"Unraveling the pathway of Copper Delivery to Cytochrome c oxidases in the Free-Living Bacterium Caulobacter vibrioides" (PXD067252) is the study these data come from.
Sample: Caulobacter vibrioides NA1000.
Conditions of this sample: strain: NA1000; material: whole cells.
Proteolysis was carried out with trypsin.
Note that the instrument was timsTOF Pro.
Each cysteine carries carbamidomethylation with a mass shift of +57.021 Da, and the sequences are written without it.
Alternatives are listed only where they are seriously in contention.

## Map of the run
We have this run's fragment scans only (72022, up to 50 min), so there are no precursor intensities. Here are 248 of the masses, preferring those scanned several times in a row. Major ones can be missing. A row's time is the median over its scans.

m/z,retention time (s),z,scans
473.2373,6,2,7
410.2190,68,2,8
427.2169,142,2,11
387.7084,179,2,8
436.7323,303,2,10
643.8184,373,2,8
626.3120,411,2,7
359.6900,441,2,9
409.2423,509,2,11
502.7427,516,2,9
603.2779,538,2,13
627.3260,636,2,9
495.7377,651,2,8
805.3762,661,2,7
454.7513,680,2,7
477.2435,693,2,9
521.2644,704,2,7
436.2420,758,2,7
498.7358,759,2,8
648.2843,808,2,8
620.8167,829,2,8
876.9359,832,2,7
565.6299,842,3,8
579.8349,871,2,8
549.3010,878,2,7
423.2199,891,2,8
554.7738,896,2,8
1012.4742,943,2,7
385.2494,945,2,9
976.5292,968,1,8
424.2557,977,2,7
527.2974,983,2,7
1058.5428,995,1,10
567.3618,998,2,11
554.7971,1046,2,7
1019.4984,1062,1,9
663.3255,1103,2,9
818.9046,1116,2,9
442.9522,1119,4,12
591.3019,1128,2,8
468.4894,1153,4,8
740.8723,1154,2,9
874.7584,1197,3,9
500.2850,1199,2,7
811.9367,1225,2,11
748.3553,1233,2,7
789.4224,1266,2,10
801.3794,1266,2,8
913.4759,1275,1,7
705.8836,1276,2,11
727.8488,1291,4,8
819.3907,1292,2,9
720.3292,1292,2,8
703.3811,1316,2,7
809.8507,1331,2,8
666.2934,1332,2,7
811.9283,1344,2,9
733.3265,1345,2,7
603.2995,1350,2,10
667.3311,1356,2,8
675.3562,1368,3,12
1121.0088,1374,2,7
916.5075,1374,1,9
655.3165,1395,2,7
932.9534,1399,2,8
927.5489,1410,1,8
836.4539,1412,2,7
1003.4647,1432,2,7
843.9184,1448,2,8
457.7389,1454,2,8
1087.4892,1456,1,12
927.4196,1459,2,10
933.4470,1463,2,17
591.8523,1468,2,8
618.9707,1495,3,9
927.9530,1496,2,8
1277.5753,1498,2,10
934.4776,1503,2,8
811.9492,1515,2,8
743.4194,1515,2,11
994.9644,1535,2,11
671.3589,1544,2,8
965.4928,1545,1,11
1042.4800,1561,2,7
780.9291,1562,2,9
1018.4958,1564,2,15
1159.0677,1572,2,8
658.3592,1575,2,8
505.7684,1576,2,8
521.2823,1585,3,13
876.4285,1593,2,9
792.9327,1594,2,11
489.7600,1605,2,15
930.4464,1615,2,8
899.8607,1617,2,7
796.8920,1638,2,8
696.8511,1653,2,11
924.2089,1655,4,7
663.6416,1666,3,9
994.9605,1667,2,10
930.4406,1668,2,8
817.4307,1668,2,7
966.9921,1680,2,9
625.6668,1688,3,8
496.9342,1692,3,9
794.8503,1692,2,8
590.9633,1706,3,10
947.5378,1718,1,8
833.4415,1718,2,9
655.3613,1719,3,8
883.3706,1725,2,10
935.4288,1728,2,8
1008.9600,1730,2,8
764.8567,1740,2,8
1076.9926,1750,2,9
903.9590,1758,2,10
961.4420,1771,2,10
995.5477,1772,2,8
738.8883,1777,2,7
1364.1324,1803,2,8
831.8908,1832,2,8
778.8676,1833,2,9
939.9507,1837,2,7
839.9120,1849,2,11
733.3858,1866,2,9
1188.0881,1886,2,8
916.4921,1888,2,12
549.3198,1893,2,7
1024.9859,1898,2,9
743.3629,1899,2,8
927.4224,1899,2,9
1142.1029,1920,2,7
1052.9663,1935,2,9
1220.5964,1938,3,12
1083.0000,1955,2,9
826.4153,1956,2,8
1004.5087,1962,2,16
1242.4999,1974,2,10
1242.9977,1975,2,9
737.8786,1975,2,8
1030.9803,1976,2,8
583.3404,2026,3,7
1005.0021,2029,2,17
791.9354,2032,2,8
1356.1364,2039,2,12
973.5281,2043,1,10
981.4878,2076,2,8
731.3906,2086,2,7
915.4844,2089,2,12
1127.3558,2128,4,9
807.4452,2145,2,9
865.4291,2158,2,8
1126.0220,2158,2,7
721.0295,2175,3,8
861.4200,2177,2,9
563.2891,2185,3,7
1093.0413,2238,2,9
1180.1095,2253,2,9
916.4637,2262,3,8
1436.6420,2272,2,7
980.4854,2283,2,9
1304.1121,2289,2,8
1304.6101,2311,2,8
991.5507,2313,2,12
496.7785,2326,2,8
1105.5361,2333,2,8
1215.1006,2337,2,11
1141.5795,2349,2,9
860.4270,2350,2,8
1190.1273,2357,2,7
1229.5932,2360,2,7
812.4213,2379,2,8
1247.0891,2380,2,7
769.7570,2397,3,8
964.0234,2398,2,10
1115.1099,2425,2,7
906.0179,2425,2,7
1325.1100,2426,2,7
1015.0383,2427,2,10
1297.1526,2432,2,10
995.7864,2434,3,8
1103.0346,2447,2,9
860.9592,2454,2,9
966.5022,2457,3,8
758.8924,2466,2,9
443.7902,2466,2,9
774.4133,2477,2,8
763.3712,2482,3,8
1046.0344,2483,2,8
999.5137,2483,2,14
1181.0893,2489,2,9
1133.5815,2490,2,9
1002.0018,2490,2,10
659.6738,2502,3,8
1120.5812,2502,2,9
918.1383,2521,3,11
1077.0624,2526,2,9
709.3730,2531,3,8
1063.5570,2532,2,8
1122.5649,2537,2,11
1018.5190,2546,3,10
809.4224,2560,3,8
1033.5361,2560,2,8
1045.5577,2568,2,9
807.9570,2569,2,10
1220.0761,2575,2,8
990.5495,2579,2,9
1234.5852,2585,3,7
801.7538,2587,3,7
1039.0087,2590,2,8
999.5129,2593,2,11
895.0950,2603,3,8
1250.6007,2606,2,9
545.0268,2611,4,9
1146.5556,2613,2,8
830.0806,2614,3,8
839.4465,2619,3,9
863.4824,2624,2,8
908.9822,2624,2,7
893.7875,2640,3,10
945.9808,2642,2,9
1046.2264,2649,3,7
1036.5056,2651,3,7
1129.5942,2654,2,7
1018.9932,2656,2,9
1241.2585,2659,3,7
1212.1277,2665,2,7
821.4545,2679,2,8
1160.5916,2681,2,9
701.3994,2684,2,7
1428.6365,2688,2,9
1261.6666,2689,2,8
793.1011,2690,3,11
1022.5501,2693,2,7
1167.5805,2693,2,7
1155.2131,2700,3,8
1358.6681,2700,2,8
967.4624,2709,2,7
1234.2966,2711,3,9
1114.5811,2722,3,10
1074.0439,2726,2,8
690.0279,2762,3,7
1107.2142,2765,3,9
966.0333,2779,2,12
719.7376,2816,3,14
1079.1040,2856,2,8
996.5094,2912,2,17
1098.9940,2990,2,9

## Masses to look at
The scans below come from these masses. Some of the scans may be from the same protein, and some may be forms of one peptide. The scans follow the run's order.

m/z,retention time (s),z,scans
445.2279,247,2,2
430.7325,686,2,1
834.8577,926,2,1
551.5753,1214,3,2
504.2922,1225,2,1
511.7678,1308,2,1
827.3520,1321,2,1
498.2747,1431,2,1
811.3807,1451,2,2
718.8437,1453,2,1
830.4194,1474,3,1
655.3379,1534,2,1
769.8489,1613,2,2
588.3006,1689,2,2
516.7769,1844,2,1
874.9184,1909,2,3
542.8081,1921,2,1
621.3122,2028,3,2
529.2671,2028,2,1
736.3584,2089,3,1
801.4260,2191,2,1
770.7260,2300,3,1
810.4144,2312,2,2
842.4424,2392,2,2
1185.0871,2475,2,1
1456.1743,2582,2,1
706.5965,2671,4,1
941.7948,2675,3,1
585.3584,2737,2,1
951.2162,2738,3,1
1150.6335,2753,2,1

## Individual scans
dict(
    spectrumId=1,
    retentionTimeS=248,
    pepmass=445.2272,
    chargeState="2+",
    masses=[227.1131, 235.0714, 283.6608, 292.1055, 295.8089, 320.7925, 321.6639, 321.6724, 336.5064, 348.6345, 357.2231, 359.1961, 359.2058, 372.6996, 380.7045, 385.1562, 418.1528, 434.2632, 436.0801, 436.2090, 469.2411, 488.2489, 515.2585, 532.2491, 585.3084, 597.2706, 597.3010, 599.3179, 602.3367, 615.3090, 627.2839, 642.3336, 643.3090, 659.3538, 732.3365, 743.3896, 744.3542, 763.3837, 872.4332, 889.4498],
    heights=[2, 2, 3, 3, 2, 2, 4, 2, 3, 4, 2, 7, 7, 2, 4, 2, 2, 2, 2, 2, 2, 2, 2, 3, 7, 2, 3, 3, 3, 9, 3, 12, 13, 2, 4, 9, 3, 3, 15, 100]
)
Marked peaks:
359.2058 y3 +PSR
602.3367 y5 +SR
659.3538 y6 +G
380.7045 y7^2 +T
585.3084 y5-NH3
642.3336 y6-NH3
321.6724 y6-NH3^2
743.3896 y7-NH3
889.4498 parent
ID: ETGSRPSR
P(correct): 0.99
Source protein: histidine kinase (CCNA_03436, A0A0H3CBK8)

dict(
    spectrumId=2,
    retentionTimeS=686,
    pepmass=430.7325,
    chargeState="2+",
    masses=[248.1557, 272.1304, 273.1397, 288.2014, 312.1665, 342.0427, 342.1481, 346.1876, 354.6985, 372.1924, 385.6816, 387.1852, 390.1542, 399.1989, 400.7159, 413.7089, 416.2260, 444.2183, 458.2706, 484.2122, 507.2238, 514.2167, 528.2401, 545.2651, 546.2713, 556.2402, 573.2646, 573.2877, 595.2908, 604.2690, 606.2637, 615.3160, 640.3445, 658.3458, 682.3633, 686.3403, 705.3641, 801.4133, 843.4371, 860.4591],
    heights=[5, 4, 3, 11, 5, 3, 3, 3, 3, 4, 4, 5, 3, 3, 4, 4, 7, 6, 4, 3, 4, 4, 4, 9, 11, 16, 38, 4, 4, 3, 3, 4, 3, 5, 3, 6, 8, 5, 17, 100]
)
Marked peaks:
288.2014 y2 +IR
272.1304 b2 +RD
444.2183 b4 +TA
573.2646 b5 +E
686.3403 b6 +I
556.2402 b5-NH3
416.2260 a4
545.2651 a5
658.3458 a6
860.4591 parent
ID: RDTAEIR
P(correct): 0.75
Could also be: RDTAELR 0.10
Source protein: Acetyltransferase, GNAT family (CCNA_01789, A0A0H3C8U3)

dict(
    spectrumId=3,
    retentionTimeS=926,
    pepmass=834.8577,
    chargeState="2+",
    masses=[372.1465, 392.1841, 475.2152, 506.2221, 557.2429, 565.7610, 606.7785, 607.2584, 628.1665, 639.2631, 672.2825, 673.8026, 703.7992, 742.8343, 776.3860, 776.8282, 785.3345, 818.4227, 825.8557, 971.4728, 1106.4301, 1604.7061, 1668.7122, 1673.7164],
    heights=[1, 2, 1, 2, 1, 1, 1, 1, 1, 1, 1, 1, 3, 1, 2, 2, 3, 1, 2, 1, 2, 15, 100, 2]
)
Marked peaks:
776.3860 y7
565.7610 y10^2 +CGH
639.2631 y11^2 +M[Oxidation]
703.7992 y12^2 +E
785.3345 y13^2 +Y
392.1841 b3 +VYE
1106.4301 b9
557.2429 y10-NH3^2
776.8282 y13-NH3^2
825.8557 parent-H2O^2
1668.7122 parent
ID: VYEM[Oxidation]CGHNVSETAR
P(correct): 0.90
Source protein: Two-component receiver protein SpdR (spdR, A0A0H3C6B9)

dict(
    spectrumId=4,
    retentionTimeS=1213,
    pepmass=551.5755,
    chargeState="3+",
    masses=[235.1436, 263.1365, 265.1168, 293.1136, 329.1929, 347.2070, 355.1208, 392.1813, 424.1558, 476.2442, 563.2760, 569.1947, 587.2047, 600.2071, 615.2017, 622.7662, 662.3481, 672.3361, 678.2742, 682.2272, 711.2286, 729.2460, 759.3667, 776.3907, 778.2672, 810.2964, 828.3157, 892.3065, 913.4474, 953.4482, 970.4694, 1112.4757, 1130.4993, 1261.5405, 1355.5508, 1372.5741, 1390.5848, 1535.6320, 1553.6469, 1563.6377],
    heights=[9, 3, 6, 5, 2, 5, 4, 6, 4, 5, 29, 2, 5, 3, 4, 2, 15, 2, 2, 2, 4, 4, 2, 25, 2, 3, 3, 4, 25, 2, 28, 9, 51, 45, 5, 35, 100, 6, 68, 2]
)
Marked peaks:
347.2070 y3 +TAR
476.2442 y4 +E
563.2760 y5 +S
662.3481 y6 +V
776.3907 y7 +N
913.4474 y8 +H
970.4694 y9 +G
1130.4993 y10 +C
1261.5405 y11 +M
1390.5848 y12 +E
1553.6469 y13 +Y
263.1365 b2 +VY
392.1813 b3 +E
329.1929 y3-H2O
759.3667 y7-NH3
953.4482 y9-NH3
622.7662 y11-NH3^2
1372.5741 y12-H2O
1535.6320 y13-H2O
235.1436 a2
265.1168 internal YE-CO
293.1136 internal YE
355.1208 internal CGH
424.1558 internal YEM
ID: VYEMCGHNVSETAR
P(correct): 0.99
Source protein: Two-component receiver protein SpdR (spdR, A0A0H3C6B9)

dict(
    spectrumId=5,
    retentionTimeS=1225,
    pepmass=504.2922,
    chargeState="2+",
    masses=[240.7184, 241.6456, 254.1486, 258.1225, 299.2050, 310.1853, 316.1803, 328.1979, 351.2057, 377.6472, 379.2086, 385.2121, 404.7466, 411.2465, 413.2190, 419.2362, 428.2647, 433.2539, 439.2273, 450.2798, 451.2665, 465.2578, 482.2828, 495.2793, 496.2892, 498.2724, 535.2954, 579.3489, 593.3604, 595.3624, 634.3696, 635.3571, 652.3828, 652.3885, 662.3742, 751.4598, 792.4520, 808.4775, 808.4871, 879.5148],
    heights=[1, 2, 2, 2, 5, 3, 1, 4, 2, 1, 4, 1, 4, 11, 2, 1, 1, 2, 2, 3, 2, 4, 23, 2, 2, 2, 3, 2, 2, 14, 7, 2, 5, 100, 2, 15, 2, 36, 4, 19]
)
Marked peaks:
411.2465 y3 +HVR
482.2828 y4 +A
595.3624 y5 +L
652.3885 y6 +G
751.4598 y7 +V
808.4775 y8 +G
404.7466 y8^2
879.5148 y9 +A
465.2578 y4-NH3
635.3571 y6-NH3
379.2086 internal GLAH
ID: GAAGVGLAHVR
P(correct): 0.99
Source protein: histidine kinase (CCNA_03436, A0A0H3CBK8)

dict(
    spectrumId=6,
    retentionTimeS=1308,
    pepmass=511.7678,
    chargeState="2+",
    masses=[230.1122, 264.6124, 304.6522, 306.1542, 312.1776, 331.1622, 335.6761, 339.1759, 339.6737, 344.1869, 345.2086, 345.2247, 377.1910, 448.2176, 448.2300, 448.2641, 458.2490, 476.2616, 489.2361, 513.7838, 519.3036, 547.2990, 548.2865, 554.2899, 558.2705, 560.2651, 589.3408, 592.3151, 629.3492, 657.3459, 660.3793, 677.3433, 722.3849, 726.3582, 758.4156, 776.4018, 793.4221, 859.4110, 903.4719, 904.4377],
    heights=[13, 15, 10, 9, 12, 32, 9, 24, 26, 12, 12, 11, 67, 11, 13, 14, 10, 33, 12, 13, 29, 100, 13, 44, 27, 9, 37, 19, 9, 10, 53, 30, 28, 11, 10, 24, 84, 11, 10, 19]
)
Marked peaks:
554.2899 y5
722.3849 y7 +PA
793.4221 y8 +A
230.1122 b2 +TQ
677.3433 b7
339.1759 b7^2
776.4018 b8 +V
903.4719 y9-H2O
904.4377 y9-NH3
306.1542 internal PAH
377.1910 internal APAH
476.2616 internal PAHAV
ID: TQAPAHAVLD
P(correct): 0.98
Source protein: Two-component receiver protein SpdR (spdR, A0A0H3C6B9)

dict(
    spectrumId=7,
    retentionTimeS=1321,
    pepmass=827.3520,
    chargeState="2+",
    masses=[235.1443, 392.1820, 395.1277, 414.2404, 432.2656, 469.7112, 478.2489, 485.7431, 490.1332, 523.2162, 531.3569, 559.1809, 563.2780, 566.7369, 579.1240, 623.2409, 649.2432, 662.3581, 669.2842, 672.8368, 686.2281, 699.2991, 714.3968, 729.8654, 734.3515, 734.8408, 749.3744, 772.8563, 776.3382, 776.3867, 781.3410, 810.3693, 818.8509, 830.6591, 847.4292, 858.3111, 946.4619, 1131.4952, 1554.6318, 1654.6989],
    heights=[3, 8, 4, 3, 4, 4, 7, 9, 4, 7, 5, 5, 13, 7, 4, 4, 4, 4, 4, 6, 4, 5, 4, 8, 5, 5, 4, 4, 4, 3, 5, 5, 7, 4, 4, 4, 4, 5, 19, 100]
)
Marked peaks:
563.2780 y5
662.3581 y6 +V
1131.4952 y10
1554.6318 y13 +YEM
392.1820 b3 +VYE
523.2162 b4 +M
623.2409 y11-NH3^2
235.1443 a2
818.8509 parent-NH3^2
ID: VYEMCGHN[Deamidated]VSETAR
P(correct): 0.35
Source protein: Two-component receiver protein SpdR (spdR, A0A0H3C6B9), if the peptide is right

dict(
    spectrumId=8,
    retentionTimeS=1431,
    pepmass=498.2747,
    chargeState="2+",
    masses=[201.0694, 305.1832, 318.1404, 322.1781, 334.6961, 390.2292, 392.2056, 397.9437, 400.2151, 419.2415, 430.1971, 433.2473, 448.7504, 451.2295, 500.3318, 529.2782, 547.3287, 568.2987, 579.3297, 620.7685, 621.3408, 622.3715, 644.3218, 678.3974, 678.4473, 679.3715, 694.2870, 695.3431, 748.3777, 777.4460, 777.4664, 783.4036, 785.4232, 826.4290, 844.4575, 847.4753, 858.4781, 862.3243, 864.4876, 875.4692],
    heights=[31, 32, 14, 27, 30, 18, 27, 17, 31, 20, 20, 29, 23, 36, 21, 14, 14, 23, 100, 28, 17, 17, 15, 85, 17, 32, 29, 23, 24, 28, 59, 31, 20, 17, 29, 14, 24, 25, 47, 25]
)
Marked peaks:
451.2295 y3 +EFR
579.3297 y4 +K
678.3974 y5 +V
777.4664 y6 +V
864.4876 y7 +S
847.4753 y7-NH3
201.0694 b2-H2O
ID: MSVVKEFR
P(correct): 0.90
Source protein: Large-conductance mechanosensitive channel (mscL, B8H6A4)

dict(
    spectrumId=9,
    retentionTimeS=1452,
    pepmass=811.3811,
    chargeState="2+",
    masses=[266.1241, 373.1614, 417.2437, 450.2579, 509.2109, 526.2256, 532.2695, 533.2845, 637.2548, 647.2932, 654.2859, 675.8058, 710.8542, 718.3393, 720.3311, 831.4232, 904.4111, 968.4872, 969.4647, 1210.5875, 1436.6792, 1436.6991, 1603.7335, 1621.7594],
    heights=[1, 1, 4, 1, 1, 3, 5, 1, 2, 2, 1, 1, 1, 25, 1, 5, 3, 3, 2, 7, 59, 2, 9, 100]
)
Marked peaks:
417.2437 y3 +LER
532.2695 y4 +D
647.2932 y5 +D
718.3393 y6 +A
831.4232 y7 +L
968.4872 y8 +H
1210.5875 y11 +NGA
1436.6792 y13 +PE
526.2256 b5
654.2859 b7 +GA
904.4111 b9 +HL
637.2548 b7-NH3
1621.7594 parent
266.1241 internal GAH
ID: GQPENGAHLADDLER
P(correct): 0.99
Source protein: Omega-aminotransferase (aptA, Q9A3Q9)

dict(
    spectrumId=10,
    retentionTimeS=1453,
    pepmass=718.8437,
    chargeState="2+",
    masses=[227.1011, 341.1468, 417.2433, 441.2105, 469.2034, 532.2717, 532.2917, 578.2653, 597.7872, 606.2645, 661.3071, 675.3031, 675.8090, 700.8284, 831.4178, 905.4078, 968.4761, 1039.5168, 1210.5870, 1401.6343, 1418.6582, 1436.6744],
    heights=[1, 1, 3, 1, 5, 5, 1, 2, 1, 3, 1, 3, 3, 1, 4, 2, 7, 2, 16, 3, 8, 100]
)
Against scan 9, the neutral mass is about 185.07 Da lighter. Shared peaks include that scan's y3, y4, y7, y8 and y11. Shifted by that mass: scan 9's b5 to 341.1468 (b3 here), b7 to 469.2034 (b5 here).
Marked peaks:
417.2433 y3 +LER
532.2717 y4 +D
831.4178 y7 +LAD
968.4761 y8 +H
1039.5168 y9 +A
1210.5870 y11 +NG
227.1011 b2 +PE
341.1468 b3 +N
469.2034 b5 +GA
606.2645 b6 +H
905.4078 b9 +LAD
661.3071 y12-H2O^2
441.2105 a5
578.2653 a6
1436.6744 parent
ID: PENGAHLADDLER
P(correct): 0.99
Source protein: Omega-aminotransferase (aptA, Q9A3Q9)

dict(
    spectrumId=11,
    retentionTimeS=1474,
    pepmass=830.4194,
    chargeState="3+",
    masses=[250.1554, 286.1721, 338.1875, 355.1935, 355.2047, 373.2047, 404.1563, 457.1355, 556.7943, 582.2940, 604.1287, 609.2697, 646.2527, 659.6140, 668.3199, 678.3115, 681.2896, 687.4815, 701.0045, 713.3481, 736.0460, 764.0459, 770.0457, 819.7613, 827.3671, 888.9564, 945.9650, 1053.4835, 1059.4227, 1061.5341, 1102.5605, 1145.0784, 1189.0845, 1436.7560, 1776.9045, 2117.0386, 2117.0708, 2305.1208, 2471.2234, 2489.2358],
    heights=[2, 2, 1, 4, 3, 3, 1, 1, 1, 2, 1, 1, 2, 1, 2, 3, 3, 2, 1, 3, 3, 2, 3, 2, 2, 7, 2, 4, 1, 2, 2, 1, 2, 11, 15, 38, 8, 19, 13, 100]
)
Marked peaks:
556.7943 y11^2
1436.7560 y14 +PNI
1776.9045 y18
888.9564 y18^2
945.9650 y19^2 +N
2117.0386 y21 +PE
2305.1208 y23 +TS
286.1721 b3 +IAT
373.2047 b4 +S
713.3481 b7 +PEN
1053.4835 b11
355.1935 b4-H2O
2489.2358 parent
ID: IATSPENPAGDPNIRPQQAGEAAGK
P(correct): 0.90
Source protein: Uncharacterized protein (CCNA_02197, A0A0H3C8G3)

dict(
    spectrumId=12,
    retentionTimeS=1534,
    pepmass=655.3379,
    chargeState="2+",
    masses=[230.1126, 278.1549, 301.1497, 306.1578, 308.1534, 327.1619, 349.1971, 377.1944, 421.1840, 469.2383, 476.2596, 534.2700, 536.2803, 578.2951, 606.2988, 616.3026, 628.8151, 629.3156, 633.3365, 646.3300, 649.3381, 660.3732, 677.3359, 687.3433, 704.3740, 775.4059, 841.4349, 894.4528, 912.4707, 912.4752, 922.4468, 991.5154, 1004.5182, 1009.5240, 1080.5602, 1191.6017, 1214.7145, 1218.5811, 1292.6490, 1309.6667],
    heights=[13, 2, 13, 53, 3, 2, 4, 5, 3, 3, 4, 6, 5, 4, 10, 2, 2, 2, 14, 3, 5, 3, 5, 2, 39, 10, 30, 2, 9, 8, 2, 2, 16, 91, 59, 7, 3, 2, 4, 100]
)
Compared with scan 6, the neutral mass is about 287.14 Da heavier. Shared peaks include scan 6's b2 and b7. Shifted by that mass: that scan's y5 to 841.4349 (y7 here), y7 to 1009.5240 (y9 here), y8 to 1080.5602 (y10 here).
Marked peaks:
306.1578 y2 +MR
421.1840 y3 +D
534.2700 y4 +L
633.3365 y5 +V
704.3740 y6 +A
841.4349 y7 +H
912.4707 y8 +A
1009.5240 y9 +P
1080.5602 y10 +A
230.1126 b2 +TQ
301.1497 b3 +A
469.2383 b5 +PA
606.2988 b6 +H
677.3359 b7 +A
1004.5182 b10 +VLD
687.3433 y6-NH3
894.4528 y8-H2O
991.5154 y9-H2O
1191.6017 y11-NH3
649.3381 a7
646.3300 parent-H2O^2
1309.6667 parent
377.1944 internal APAH
476.2596 internal PAHAV
ID: TQAPAHAVLDMR
P(correct): 0.99
Source protein: Two-component receiver protein SpdR (spdR, A0A0H3C6B9)

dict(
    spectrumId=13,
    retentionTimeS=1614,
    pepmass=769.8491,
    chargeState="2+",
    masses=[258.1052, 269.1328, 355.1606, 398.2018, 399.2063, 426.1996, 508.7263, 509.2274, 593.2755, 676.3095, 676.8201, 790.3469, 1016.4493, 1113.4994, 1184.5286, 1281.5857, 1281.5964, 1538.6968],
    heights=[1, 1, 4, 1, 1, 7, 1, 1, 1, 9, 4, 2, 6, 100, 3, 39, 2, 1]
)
Marked peaks:
676.3095 y6
790.3469 y7 +N
1016.4493 y9 +PE
508.7263 y9^2
1113.4994 y10 +P
1184.5286 y11 +A
1281.5857 y12 +P
676.8201 y13^2 +A
258.1052 b3 +DAA
355.1606 b4 +P
426.1996 b5 +A
398.2018 a5
1538.6968 parent
509.2274 y9^2 M+1
ID: DAAPAPPENPMSADR
P(correct): 0.99
Source protein: Two-component receiver protein SpdR (spdR, A0A0H3C6B9)

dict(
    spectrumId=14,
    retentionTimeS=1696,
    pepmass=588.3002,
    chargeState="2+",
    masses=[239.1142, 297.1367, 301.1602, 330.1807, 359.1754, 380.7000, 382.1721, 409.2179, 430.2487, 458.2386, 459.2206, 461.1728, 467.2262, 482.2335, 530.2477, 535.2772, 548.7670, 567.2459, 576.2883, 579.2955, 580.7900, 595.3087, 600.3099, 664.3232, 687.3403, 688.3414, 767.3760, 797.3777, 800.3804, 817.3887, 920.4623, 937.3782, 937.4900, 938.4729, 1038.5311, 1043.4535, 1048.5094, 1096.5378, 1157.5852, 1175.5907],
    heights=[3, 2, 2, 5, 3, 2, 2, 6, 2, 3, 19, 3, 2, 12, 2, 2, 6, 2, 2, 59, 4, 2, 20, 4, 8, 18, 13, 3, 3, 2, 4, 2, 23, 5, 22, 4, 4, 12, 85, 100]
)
Marked peaks:
482.2335 y4
767.3760 y6 +WV
937.4900 y8 +GL
1038.5311 y9 +T
239.1142 b2 +HT
409.2179 b4 +GL
595.3087 b5 +W
920.4623 y8-NH3
579.2955 parent-H2O^2
1175.5907 parent
458.2386 internal TGLW
ID: HTGLWVSGYR
P(correct): 0.99
Source protein: Uncharacterized protein (CCNA_03497, A0A0H3CF35)

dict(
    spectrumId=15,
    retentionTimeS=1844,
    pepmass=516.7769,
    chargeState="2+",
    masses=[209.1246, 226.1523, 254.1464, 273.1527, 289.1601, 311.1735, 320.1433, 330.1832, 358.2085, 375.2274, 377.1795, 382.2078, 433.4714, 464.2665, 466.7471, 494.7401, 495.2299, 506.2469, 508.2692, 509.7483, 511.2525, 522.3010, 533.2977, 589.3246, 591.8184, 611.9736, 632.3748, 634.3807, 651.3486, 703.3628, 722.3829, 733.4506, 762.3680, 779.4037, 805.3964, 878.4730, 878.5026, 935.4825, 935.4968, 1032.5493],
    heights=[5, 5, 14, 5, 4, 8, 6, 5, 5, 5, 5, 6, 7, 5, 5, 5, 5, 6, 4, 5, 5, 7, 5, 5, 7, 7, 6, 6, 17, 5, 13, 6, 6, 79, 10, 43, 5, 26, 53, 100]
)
Marked peaks:
522.3010 y4
651.3486 y5 +E
722.3829 y6 +A
779.4037 y7 +G
878.4730 y8 +V
935.4968 y9 +G
254.1464 b3 +PGV
311.1735 b4 +G
382.2078 b5 +A
511.2525 b6 +E
358.2085 y3-NH3
762.3680 y7-NH3
226.1523 a3
508.2692 parent-NH3^2
1032.5493 parent
ID: PGVGAEFTVR
P(correct): 0.99
Source protein: histidine kinase (CCNA_03436, A0A0H3CBK8)

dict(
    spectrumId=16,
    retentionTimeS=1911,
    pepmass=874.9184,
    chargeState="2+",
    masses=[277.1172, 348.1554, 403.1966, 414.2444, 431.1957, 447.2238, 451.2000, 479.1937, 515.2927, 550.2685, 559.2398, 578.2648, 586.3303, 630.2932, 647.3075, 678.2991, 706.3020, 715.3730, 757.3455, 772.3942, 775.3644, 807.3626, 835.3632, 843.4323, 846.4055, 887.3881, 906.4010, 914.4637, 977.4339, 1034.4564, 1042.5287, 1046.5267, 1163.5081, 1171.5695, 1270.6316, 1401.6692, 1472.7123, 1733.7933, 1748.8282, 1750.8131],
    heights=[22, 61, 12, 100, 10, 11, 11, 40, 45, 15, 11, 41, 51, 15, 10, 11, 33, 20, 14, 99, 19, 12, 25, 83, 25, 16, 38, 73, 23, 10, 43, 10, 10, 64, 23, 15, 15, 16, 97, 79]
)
Marked peaks:
414.2444 y4
515.2927 y5 +T
586.3303 y6 +A
715.3730 y7 +E
772.3942 y8 +G
843.4323 y9 +A
914.4637 y10 +A
1042.5287 y11 +Q
1171.5695 y12 +E
1270.6316 y13 +V
1401.6692 y14 +M
1472.7123 y15 +A
277.1172 b2 +FE
348.1554 b3 +A
479.1937 b4 +M
578.2648 b5 +V
835.3632 b7 +EQ
906.4010 b8 +A
977.4339 b9 +A
1034.4564 b10 +G
1163.5081 b11 +E
451.2000 a4
550.2685 a5
1748.8282 parent
431.1957 internal EAMV
ID: FEAMVEQAAGEATPAAR
P(correct): 0.99
Source protein: TetR-family transcriptional regulator (CCNA_03296, A0A0H3CCR9)

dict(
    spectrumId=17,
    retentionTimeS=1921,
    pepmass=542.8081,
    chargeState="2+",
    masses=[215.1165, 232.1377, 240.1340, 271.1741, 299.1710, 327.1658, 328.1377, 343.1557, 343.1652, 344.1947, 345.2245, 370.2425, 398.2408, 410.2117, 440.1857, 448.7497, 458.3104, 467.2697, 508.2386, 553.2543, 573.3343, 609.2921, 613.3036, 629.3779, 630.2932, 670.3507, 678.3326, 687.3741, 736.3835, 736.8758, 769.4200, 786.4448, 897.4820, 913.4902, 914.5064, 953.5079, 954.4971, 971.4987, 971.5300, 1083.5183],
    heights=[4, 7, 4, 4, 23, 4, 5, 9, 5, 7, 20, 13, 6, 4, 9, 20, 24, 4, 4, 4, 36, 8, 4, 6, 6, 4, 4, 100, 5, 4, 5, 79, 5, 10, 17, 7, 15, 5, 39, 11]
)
Marked peaks:
232.1377 y2 +GR
345.2245 y3 +I
458.3104 y4 +L
573.3343 y5 +D
687.3741 y6 +N
344.1947 y6^2
786.4448 y7 +V
914.5064 y8 +Q
971.5300 y9 +G
299.1710 b3 +LGQ
398.2408 b4 +V
215.1165 y2-NH3
670.3507 y6-NH3
769.4200 y7-NH3
897.4820 y8-NH3
448.7497 y8-H2O^2
953.5079 y9-H2O
954.4971 y9-NH3
609.2921 b6-H2O
271.1741 a3
370.2425 a4
ID: LGQVNDLIGR
P(correct): 0.99
Source protein: histidine kinase (CCNA_03436, A0A0H3CBK8)

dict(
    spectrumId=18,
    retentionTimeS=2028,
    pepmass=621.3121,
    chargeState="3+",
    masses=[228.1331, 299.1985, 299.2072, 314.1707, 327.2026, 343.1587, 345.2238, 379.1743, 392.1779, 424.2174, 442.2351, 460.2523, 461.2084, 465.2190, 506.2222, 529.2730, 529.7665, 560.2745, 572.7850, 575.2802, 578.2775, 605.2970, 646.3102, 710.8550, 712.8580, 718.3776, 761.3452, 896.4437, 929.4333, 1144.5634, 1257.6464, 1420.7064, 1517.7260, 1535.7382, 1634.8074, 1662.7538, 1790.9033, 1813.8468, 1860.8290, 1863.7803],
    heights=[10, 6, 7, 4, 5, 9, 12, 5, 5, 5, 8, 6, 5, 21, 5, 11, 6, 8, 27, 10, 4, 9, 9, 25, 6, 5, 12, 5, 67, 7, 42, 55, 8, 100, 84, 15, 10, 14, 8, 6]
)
Marked peaks:
345.2238 y3 +VAR
460.2523 y4 +D
575.2802 y5 +D
646.3102 y6 +A
761.3452 y7 +D
929.4333 y9 +PA
465.2190 y9^2
529.2730 y10^2 +K
1144.5634 y11 +S
572.7850 y11^2
1257.6464 y12 +L
1420.7064 y13 +Y
710.8550 y13^2
1535.7382 y14 +D
1634.8074 y15 +V
1790.9033 y17 +GV
228.1331 b3 +AGV
327.2026 b4 +V
442.2351 b5 +D
605.2970 b6 +Y
718.3776 b7 +L
1517.7260 b15
424.2174 b5-H2O
299.2072 a4
314.1707 internal VVD
ID: AGVVDYLSKPADADDVAR
P(correct): 0.99
Source protein: Two-component receiver protein SpdR (spdR, A0A0H3C6B9)

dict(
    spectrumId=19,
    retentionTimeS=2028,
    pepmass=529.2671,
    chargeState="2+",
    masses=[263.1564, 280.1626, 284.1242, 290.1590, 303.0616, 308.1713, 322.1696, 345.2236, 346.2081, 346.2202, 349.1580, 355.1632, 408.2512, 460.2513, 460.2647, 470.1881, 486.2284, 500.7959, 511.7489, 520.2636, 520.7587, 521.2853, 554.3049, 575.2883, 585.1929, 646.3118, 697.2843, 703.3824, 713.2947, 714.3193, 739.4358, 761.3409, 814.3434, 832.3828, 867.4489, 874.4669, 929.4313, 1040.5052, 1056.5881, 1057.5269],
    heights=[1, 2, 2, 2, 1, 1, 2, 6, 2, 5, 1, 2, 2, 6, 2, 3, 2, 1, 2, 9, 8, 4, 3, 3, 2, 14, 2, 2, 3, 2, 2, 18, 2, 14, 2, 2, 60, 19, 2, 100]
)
Compared with scan 18, the neutral mass is about 804.39 Da lighter. The peaks in common include scan 18's y3, y4, y6, y7 and y9.
Marked peaks:
345.2236 y3 +VAR
460.2513 y4 +D
646.3118 y6 +AD
761.3409 y7 +D
832.3828 y8 +A
929.4313 y9 +P
280.1626 b3-NH3
520.2636 parent-H2O^2
520.7587 parent-NH3^2
1057.5269 parent
284.1242 internal PAD
355.1632 internal PADA
470.1881 internal PADAD
ID: KPADADDVAR
P(correct): 0.99
Source protein: Two-component receiver protein SpdR (spdR, A0A0H3C6B9)

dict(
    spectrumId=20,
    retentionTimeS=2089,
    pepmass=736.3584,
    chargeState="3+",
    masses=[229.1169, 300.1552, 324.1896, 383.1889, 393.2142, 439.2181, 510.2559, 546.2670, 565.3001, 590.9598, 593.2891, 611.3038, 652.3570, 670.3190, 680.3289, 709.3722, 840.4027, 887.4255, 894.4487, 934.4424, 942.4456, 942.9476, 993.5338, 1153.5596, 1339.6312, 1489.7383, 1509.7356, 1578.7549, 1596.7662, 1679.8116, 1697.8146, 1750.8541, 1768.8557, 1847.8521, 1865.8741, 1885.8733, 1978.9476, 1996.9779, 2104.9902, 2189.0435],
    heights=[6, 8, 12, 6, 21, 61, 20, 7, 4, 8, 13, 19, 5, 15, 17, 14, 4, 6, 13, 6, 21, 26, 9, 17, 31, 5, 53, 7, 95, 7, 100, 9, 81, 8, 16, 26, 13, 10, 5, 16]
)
Marked peaks:
652.3570 y5
709.3722 y6 +G
894.4487 y8 +NA
1153.5596 y10 +CV
1339.6312 y11 +W
670.3190 y11^2
1509.7356 y13 +GL
1596.7662 y14 +S
1697.8146 y15 +T
1768.8557 y16 +A
942.4456 y17^2 +D
1996.9779 y18 +L
324.1896 b3 +[Glu->pyro-Glu]-EVL
439.2181 b4 +D
510.2559 b5 +A
611.3038 b6 +T
1578.7549 y14-H2O
1679.8116 y15-H2O
840.4027 y15-H2O^2
1750.8541 y16-H2O
1865.8741 y17-H2O
1978.9476 y18-H2O
593.2891 b6-H2O
680.3289 b7-H2O
229.1169 internal LD
300.1552 internal LDA
942.9476 y17^2 M+1
ID: [Glu->pyro-Glu]-EVLDATSGLWCVNAGHDRPK
P(correct): 0.65
Source protein: Omega-aminotransferase (aptA, Q9A3Q9), if the peptide is right

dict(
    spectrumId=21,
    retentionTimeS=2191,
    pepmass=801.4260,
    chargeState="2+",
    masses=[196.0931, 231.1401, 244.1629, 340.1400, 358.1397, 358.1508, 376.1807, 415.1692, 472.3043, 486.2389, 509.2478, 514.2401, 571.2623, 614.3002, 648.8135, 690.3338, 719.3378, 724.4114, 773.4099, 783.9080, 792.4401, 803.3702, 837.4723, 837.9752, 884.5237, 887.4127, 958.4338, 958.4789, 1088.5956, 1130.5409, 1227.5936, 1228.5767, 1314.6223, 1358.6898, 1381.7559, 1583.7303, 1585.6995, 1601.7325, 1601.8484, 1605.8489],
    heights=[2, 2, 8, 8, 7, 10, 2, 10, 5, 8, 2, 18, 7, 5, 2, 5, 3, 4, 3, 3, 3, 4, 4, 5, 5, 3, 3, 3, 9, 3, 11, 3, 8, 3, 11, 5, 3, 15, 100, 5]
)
Marked peaks:
244.1629 y2 +PK
884.5237 y10
1088.5956 y12 +GF
1381.7559 y15 +HGV
358.1508 b3 +GYH
415.1692 b4 +G
514.2401 b5 +V
571.2623 b6 +G
1358.6898 b15
340.1400 b3-H2O
1227.5936 b14-H2O
614.3002 b14-H2O^2
1601.8484 parent
ID: GYHGVGFGGISVGGIPK
P(correct): 0.90
Source protein: Omega-aminotransferase (aptA, Q9A3Q9)

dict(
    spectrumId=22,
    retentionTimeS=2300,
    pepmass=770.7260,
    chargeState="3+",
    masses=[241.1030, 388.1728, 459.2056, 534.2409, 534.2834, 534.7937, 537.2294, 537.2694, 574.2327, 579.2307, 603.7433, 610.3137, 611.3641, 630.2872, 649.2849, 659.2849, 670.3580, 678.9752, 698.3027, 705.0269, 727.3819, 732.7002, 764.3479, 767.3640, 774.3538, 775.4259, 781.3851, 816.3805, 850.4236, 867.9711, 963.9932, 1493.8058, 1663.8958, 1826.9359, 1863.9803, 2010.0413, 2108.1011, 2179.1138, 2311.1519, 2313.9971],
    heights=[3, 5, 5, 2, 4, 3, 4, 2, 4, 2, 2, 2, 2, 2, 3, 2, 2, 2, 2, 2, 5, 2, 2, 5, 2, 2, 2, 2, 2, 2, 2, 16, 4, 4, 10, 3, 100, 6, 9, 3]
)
Marked peaks:
611.3641 y5
534.2834 y9^2
775.4259 y14^2
1663.8958 y15 +N
867.9711 y16^2 +A
1863.9803 y17 +E
2108.1011 y19 +PF
ID: MAPFEANGPSLKPDLMTVVHR
P(correct): 0.90
Source protein: histidine kinase (CCNA_03436, A0A0H3CBK8)

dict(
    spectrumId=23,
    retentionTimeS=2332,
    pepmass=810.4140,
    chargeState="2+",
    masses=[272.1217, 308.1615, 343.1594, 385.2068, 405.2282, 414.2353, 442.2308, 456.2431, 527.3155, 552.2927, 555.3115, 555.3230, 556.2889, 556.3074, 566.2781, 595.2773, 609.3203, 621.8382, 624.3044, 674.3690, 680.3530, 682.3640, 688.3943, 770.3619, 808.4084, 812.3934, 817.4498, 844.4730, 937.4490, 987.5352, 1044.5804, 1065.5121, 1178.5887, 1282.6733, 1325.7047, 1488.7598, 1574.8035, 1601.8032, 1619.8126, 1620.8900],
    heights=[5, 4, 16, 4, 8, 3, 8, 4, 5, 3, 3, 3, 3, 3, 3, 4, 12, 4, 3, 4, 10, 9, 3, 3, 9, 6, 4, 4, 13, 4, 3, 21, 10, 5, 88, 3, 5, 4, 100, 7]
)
Marked peaks:
405.2282 y3 +MVR
552.2927 y4 +F
609.3203 y5 +G
680.3530 y6 +A
808.4084 y7 +Q
937.4490 y8 +E
1065.5121 y9 +Q
1178.5887 y10 +L
343.1594 b4
442.2308 b5 +V
555.3115 b6 +L
414.2353 a5
527.3155 a6
1619.8126 parent
272.1217 internal VGD
385.2068 internal GDVL
456.2431 internal DVLQ
ID: AVGDVLQEQAGFMVR
P(correct): 0.99
Source protein: Oxidoreductase (CCNA_01178, A0A0H3C6N8)

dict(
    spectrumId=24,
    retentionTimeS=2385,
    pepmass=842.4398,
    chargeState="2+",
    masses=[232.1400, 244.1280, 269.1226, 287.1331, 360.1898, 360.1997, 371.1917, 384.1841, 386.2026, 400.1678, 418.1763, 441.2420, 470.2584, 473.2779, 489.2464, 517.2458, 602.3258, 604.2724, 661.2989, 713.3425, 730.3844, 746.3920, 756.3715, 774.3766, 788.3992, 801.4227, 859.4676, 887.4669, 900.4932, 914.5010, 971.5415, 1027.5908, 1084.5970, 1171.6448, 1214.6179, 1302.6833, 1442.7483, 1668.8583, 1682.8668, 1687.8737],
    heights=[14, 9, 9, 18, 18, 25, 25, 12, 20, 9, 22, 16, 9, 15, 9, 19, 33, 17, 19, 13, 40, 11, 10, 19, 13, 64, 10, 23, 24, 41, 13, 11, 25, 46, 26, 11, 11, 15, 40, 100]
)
Marked peaks:
900.4932 y8
971.5415 y9 +A
1214.6179 y12 +GGE
371.1917 b3 +IEQ
470.2584 b4 +V
713.3425 b7 +GGE
ID: IEQVGGEAPLMVLGDR
P(correct): 0.90
Source protein: histidine kinase (CCNA_03436, A0A0H3CBK8)

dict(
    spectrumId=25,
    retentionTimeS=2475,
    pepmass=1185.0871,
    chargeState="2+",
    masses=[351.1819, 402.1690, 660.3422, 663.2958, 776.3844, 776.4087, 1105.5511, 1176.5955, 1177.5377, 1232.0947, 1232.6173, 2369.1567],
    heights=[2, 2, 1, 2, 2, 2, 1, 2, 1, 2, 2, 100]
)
Marked peaks:
660.3422 y5
663.2958 b6
776.3844 b7 +L
1176.5955 parent-NH3^2
2369.1567 parent
ID: GWNPHALPDPTPLSPEGLEWR
P(correct): 0.60
Source protein: TetR-family transcriptional regulator (CCNA_03296, A0A0H3CCR9), if the peptide is right

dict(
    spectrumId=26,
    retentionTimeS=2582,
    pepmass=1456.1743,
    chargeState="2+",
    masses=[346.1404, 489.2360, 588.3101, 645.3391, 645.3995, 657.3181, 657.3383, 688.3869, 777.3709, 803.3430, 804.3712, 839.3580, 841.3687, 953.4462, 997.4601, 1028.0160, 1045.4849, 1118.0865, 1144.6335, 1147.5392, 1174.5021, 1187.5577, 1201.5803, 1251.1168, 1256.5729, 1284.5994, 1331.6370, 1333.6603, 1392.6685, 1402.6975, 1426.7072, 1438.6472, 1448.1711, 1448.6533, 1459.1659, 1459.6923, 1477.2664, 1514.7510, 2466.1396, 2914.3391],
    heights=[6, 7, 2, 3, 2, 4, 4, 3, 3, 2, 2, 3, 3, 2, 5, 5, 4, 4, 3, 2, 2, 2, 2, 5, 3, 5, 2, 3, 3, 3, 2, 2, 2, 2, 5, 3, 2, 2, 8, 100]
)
Marked peaks:
489.2360 y4
588.3101 y5 +V
645.3391 y6 +G
1331.6370 y12
1402.6975 y13 +A
2466.1396 y23
839.3580 b8-H2O
ID: CLATPEGQSTYGMIACIGQEVGVQDAR
P(correct): 0.60
Source protein: Lysozyme inhibitor LprI-like N-terminal domain-containing protein (CCNA_03086, A0A0H3CCB9), if the peptide is right

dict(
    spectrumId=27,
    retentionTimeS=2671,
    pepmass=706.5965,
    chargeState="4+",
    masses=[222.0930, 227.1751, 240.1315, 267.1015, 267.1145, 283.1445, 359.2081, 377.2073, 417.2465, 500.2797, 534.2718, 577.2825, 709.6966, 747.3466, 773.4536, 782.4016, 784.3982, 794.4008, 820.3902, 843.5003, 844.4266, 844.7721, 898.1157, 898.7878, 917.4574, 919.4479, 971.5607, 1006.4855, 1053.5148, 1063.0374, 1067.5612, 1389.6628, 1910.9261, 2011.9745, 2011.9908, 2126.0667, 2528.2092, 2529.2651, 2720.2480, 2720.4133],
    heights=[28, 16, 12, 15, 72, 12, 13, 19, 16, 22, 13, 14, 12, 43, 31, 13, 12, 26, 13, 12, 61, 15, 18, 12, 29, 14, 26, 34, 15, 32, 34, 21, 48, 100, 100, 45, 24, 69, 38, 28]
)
Marked peaks:
747.3466 y7
917.4574 y9 +GL
1389.6628 y13
1910.9261 y18
2011.9745 y19 +T
1006.4855 y19^2
1063.0374 y20^2 +L
2529.2651 y24
898.1157 y25^3 +Y
794.4008 b7-H2O
267.1145 a2
227.1751 internal LL
ID: MYFGSLLTGVDHLPHTHGLPGNTCAK
P(correct): 0.90
Source protein: Omega-aminotransferase (aptA, Q9A3Q9)

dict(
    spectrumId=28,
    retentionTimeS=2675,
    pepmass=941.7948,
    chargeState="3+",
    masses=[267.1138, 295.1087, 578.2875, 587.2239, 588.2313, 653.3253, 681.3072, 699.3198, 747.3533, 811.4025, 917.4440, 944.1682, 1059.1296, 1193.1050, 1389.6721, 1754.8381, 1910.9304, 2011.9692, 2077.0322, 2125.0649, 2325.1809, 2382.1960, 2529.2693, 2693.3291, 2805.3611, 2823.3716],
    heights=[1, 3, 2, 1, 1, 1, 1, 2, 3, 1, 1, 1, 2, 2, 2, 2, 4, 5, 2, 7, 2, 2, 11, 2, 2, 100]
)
Same neutral mass as scan 27, at another charge and at about the same time. The peaks in common include scan 27's y7, y9, y13, y18, y19 and y24.
Marked peaks:
747.3533 y7
917.4440 y9 +GL
578.2875 y11^2 +TH
1389.6721 y13 +PH
1754.8381 y16 +DHL
1910.9304 y18 +GV
2011.9692 y19 +T
2125.0649 y20 +L
2325.1809 y22 +SL
2382.1960 y23 +G
2529.2693 y24 +F
295.1087 b2 +MY
699.3198 b6
2077.0322 b19
811.4025 y15-H2O^2
681.3072 b6-H2O
267.1138 a2
2823.3716 parent
ID: MYFGSLLTGVDHLPHTHGLPGNTCAK
P(correct): 0.90
Source protein: Omega-aminotransferase (aptA, Q9A3Q9)

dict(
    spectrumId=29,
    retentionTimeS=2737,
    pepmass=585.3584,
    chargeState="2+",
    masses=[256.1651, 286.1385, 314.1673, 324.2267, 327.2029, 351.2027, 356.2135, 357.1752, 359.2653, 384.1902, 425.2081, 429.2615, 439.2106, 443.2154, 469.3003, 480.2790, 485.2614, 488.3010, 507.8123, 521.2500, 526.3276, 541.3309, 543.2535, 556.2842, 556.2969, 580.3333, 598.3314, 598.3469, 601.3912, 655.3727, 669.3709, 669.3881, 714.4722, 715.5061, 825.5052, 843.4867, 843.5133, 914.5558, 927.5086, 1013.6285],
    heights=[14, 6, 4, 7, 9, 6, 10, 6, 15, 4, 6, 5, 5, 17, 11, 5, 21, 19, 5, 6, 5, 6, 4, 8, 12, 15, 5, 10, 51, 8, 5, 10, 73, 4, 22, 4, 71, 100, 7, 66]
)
Marked peaks:
359.2653 y3 +IVK
488.3010 y4 +E
601.3912 y5 +I
714.4722 y6 +L
843.5133 y7 +E
914.5558 y8 +A
1013.6285 y9 +V
256.1651 b3 +GVV
327.2029 b4 +A
825.5052 y7-H2O
469.3003 internal LIEI
485.2614 internal ELIE
ID: GVVAELIEIVK
P(correct): 0.99
Source protein: Signal peptidase I (CCNA_01629, A0A0H3C8K1)

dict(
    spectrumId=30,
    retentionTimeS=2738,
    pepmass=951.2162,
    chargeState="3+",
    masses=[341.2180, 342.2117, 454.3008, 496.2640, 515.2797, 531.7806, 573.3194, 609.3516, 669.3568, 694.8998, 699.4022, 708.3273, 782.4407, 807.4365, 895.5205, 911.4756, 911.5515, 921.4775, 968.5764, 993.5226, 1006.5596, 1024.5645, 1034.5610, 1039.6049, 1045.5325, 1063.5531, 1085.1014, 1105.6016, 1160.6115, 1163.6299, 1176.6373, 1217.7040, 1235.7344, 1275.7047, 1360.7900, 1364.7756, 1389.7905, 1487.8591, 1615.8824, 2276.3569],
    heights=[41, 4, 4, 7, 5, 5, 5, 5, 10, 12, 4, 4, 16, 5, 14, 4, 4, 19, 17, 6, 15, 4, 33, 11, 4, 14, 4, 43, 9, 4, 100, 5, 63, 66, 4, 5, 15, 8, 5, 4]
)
Marked peaks:
341.2180 y3 +PPK
454.3008 y4 +I
911.5515 y9
968.5764 y10 +G
1039.6049 y11 +A
1235.7344 y13 +PV
1364.7756 y14 +E
807.4365 b8
921.4775 b9 +N
1034.5610 b10 +I
1105.6016 b11 +A
1176.6373 b12 +A
1275.7047 b13 +V
694.8998 b14^2 +I
1487.8591 b15 +V
ID: IVALHDASNIAAVIVEPVAGSTGVLIPPK
P(correct): 0.99
Source protein: Omega-aminotransferase (aptA, Q9A3Q9)

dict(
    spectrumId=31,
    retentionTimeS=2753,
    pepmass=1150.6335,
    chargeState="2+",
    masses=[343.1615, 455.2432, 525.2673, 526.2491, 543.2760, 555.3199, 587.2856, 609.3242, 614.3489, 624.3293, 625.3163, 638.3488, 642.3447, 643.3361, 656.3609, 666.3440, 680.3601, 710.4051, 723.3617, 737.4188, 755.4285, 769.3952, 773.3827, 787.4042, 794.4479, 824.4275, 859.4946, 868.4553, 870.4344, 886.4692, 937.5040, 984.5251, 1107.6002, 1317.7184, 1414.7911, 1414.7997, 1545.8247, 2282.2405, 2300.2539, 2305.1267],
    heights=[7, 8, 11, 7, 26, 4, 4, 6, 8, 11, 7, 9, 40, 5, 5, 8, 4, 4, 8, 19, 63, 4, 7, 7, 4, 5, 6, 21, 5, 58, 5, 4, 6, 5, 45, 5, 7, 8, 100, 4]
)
Marked peaks:
609.3242 y5
666.3440 y6 +G
723.3617 y7 +G
937.5040 y9 +LT
1107.6002 y11 +GL
1414.7911 y14 +PPI
1545.8247 y15 +M
543.2760 b5
642.3447 b6 +V
755.4285 b7 +I
886.4692 b8 +M
525.2673 b5-H2O
526.2491 b5-NH3
624.3293 b6-H2O
625.3163 b6-NH3
737.4188 b7-H2O
868.4553 b8-H2O
614.3489 a6
2300.2539 parent
343.1615 internal VDQ
ID: SLVDQVIMPPIGLLTGGLDFSK
P(correct): 0.99
Source protein: Large-conductance mechanosensitive channel (mscL, B8H6A4)

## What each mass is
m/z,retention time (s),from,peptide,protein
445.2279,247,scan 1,ETGSRPSR,histidine kinase (A0A0H3CBK8)
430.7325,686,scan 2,RDTAEIR (I or L uncertain),"Acetyltransferase, GNAT family (A0A0H3C8U3)"
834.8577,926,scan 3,VYEM[Oxidation]CGHNVSETAR,spdR
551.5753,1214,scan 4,VYEMCGHNVSETAR,spdR
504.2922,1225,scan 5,GAAGVGLAHVR,histidine kinase (A0A0H3CBK8)
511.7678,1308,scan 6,TQAPAHAVLD,spdR
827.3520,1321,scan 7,VYEMCGHN[Deamidated]VSETAR (only a guess),"spdR, if the peptide is right"
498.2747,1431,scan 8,MSVVKEFR,mscL
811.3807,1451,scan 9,GQPENGAHLADDLER,aptA
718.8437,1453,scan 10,PENGAHLADDLER,aptA
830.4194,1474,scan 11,IATSPENPAGDPNIRPQQAGEAAGK,Uncharacterized protein (A0A0H3C8G3)
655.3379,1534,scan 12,TQAPAHAVLDMR,spdR
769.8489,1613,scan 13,DAAPAPPENPMSADR,spdR
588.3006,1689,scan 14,HTGLWVSGYR,Uncharacterized protein (A0A0H3CF35)
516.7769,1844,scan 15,PGVGAEFTVR,histidine kinase (A0A0H3CBK8)
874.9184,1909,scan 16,FEAMVEQAAGEATPAAR,TetR-family transcriptional regulator (A0A0H3CCR9)
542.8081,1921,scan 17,LGQVNDLIGR,histidine kinase (A0A0H3CBK8)
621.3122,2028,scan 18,AGVVDYLSKPADADDVAR,spdR
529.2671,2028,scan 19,KPADADDVAR,spdR
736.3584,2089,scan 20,[Glu->pyro-Glu]-EVLDATSGLWCVNAGHDRPK (uncertain),"aptA, if the peptide is right"
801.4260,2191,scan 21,GYHGVGFGGISVGGIPK,aptA
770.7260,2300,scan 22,MAPFEANGPSLKPDLMTVVHR,histidine kinase (A0A0H3CBK8)
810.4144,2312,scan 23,AVGDVLQEQAGFMVR,Oxidoreductase (A0A0H3C6N8)
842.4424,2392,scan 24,IEQVGGEAPLMVLGDR,histidine kinase (A0A0H3CBK8)
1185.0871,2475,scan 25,GWNPHALPDPTPLSPEGLEWR (uncertain),"TetR-family transcriptional regulator (A0A0H3CCR9), if the peptide is right"
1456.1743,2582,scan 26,CLATPEGQSTYGMIACIGQEVGVQDAR (uncertain),"Lysozyme inhibitor LprI-like N-terminal domain-containing protein (A0A0H3CCB9), if the peptide is right"
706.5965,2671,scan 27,MYFGSLLTGVDHLPHTHGLPGNTCAK,aptA
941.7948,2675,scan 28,MYFGSLLTGVDHLPHTHGLPGNTCAK,aptA
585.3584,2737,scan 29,GVVAELIEIVK,Signal peptidase I (A0A0H3C8K1)
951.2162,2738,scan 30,IVALHDASNIAAVIVEPVAGSTGVLIPPK,aptA
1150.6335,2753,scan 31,SLVDQVIMPPIGLLTGGLDFSK,mscL

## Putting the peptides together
- Scans 1, 5, 15, 17, 22 and 24: 6 peptides of histidine kinase (CCNA_03436, A0A0H3CBK8). These scans cover residues 3-10, 154-164, 174-194, 367-376, 626-641 and 742-751 of its 761 residues.
- Scans 3, 4, 6, 12, 13, 18 and 19: 6 peptides of Two-component receiver protein SpdR (spdR, A0A0H3C6B9). These scans cover residues 55-66, 106-123, 130-144 and 153-166 of its 185 residues. Scan 7 may belong here too.
- Scans 8 and 31: 2 peptides of Large-conductance mechanosensitive channel (mscL, B8H6A4). These scans cover residues 1-8 and 35-56 of its 139 residues.
- Scans 9, 10, 21, 27, 28 and 30: 5 peptides of Omega-aminotransferase (aptA, Q9A3Q9). These scans cover residues 144-160 and 163-232 of its 439 residues. Scan 20 may belong here too.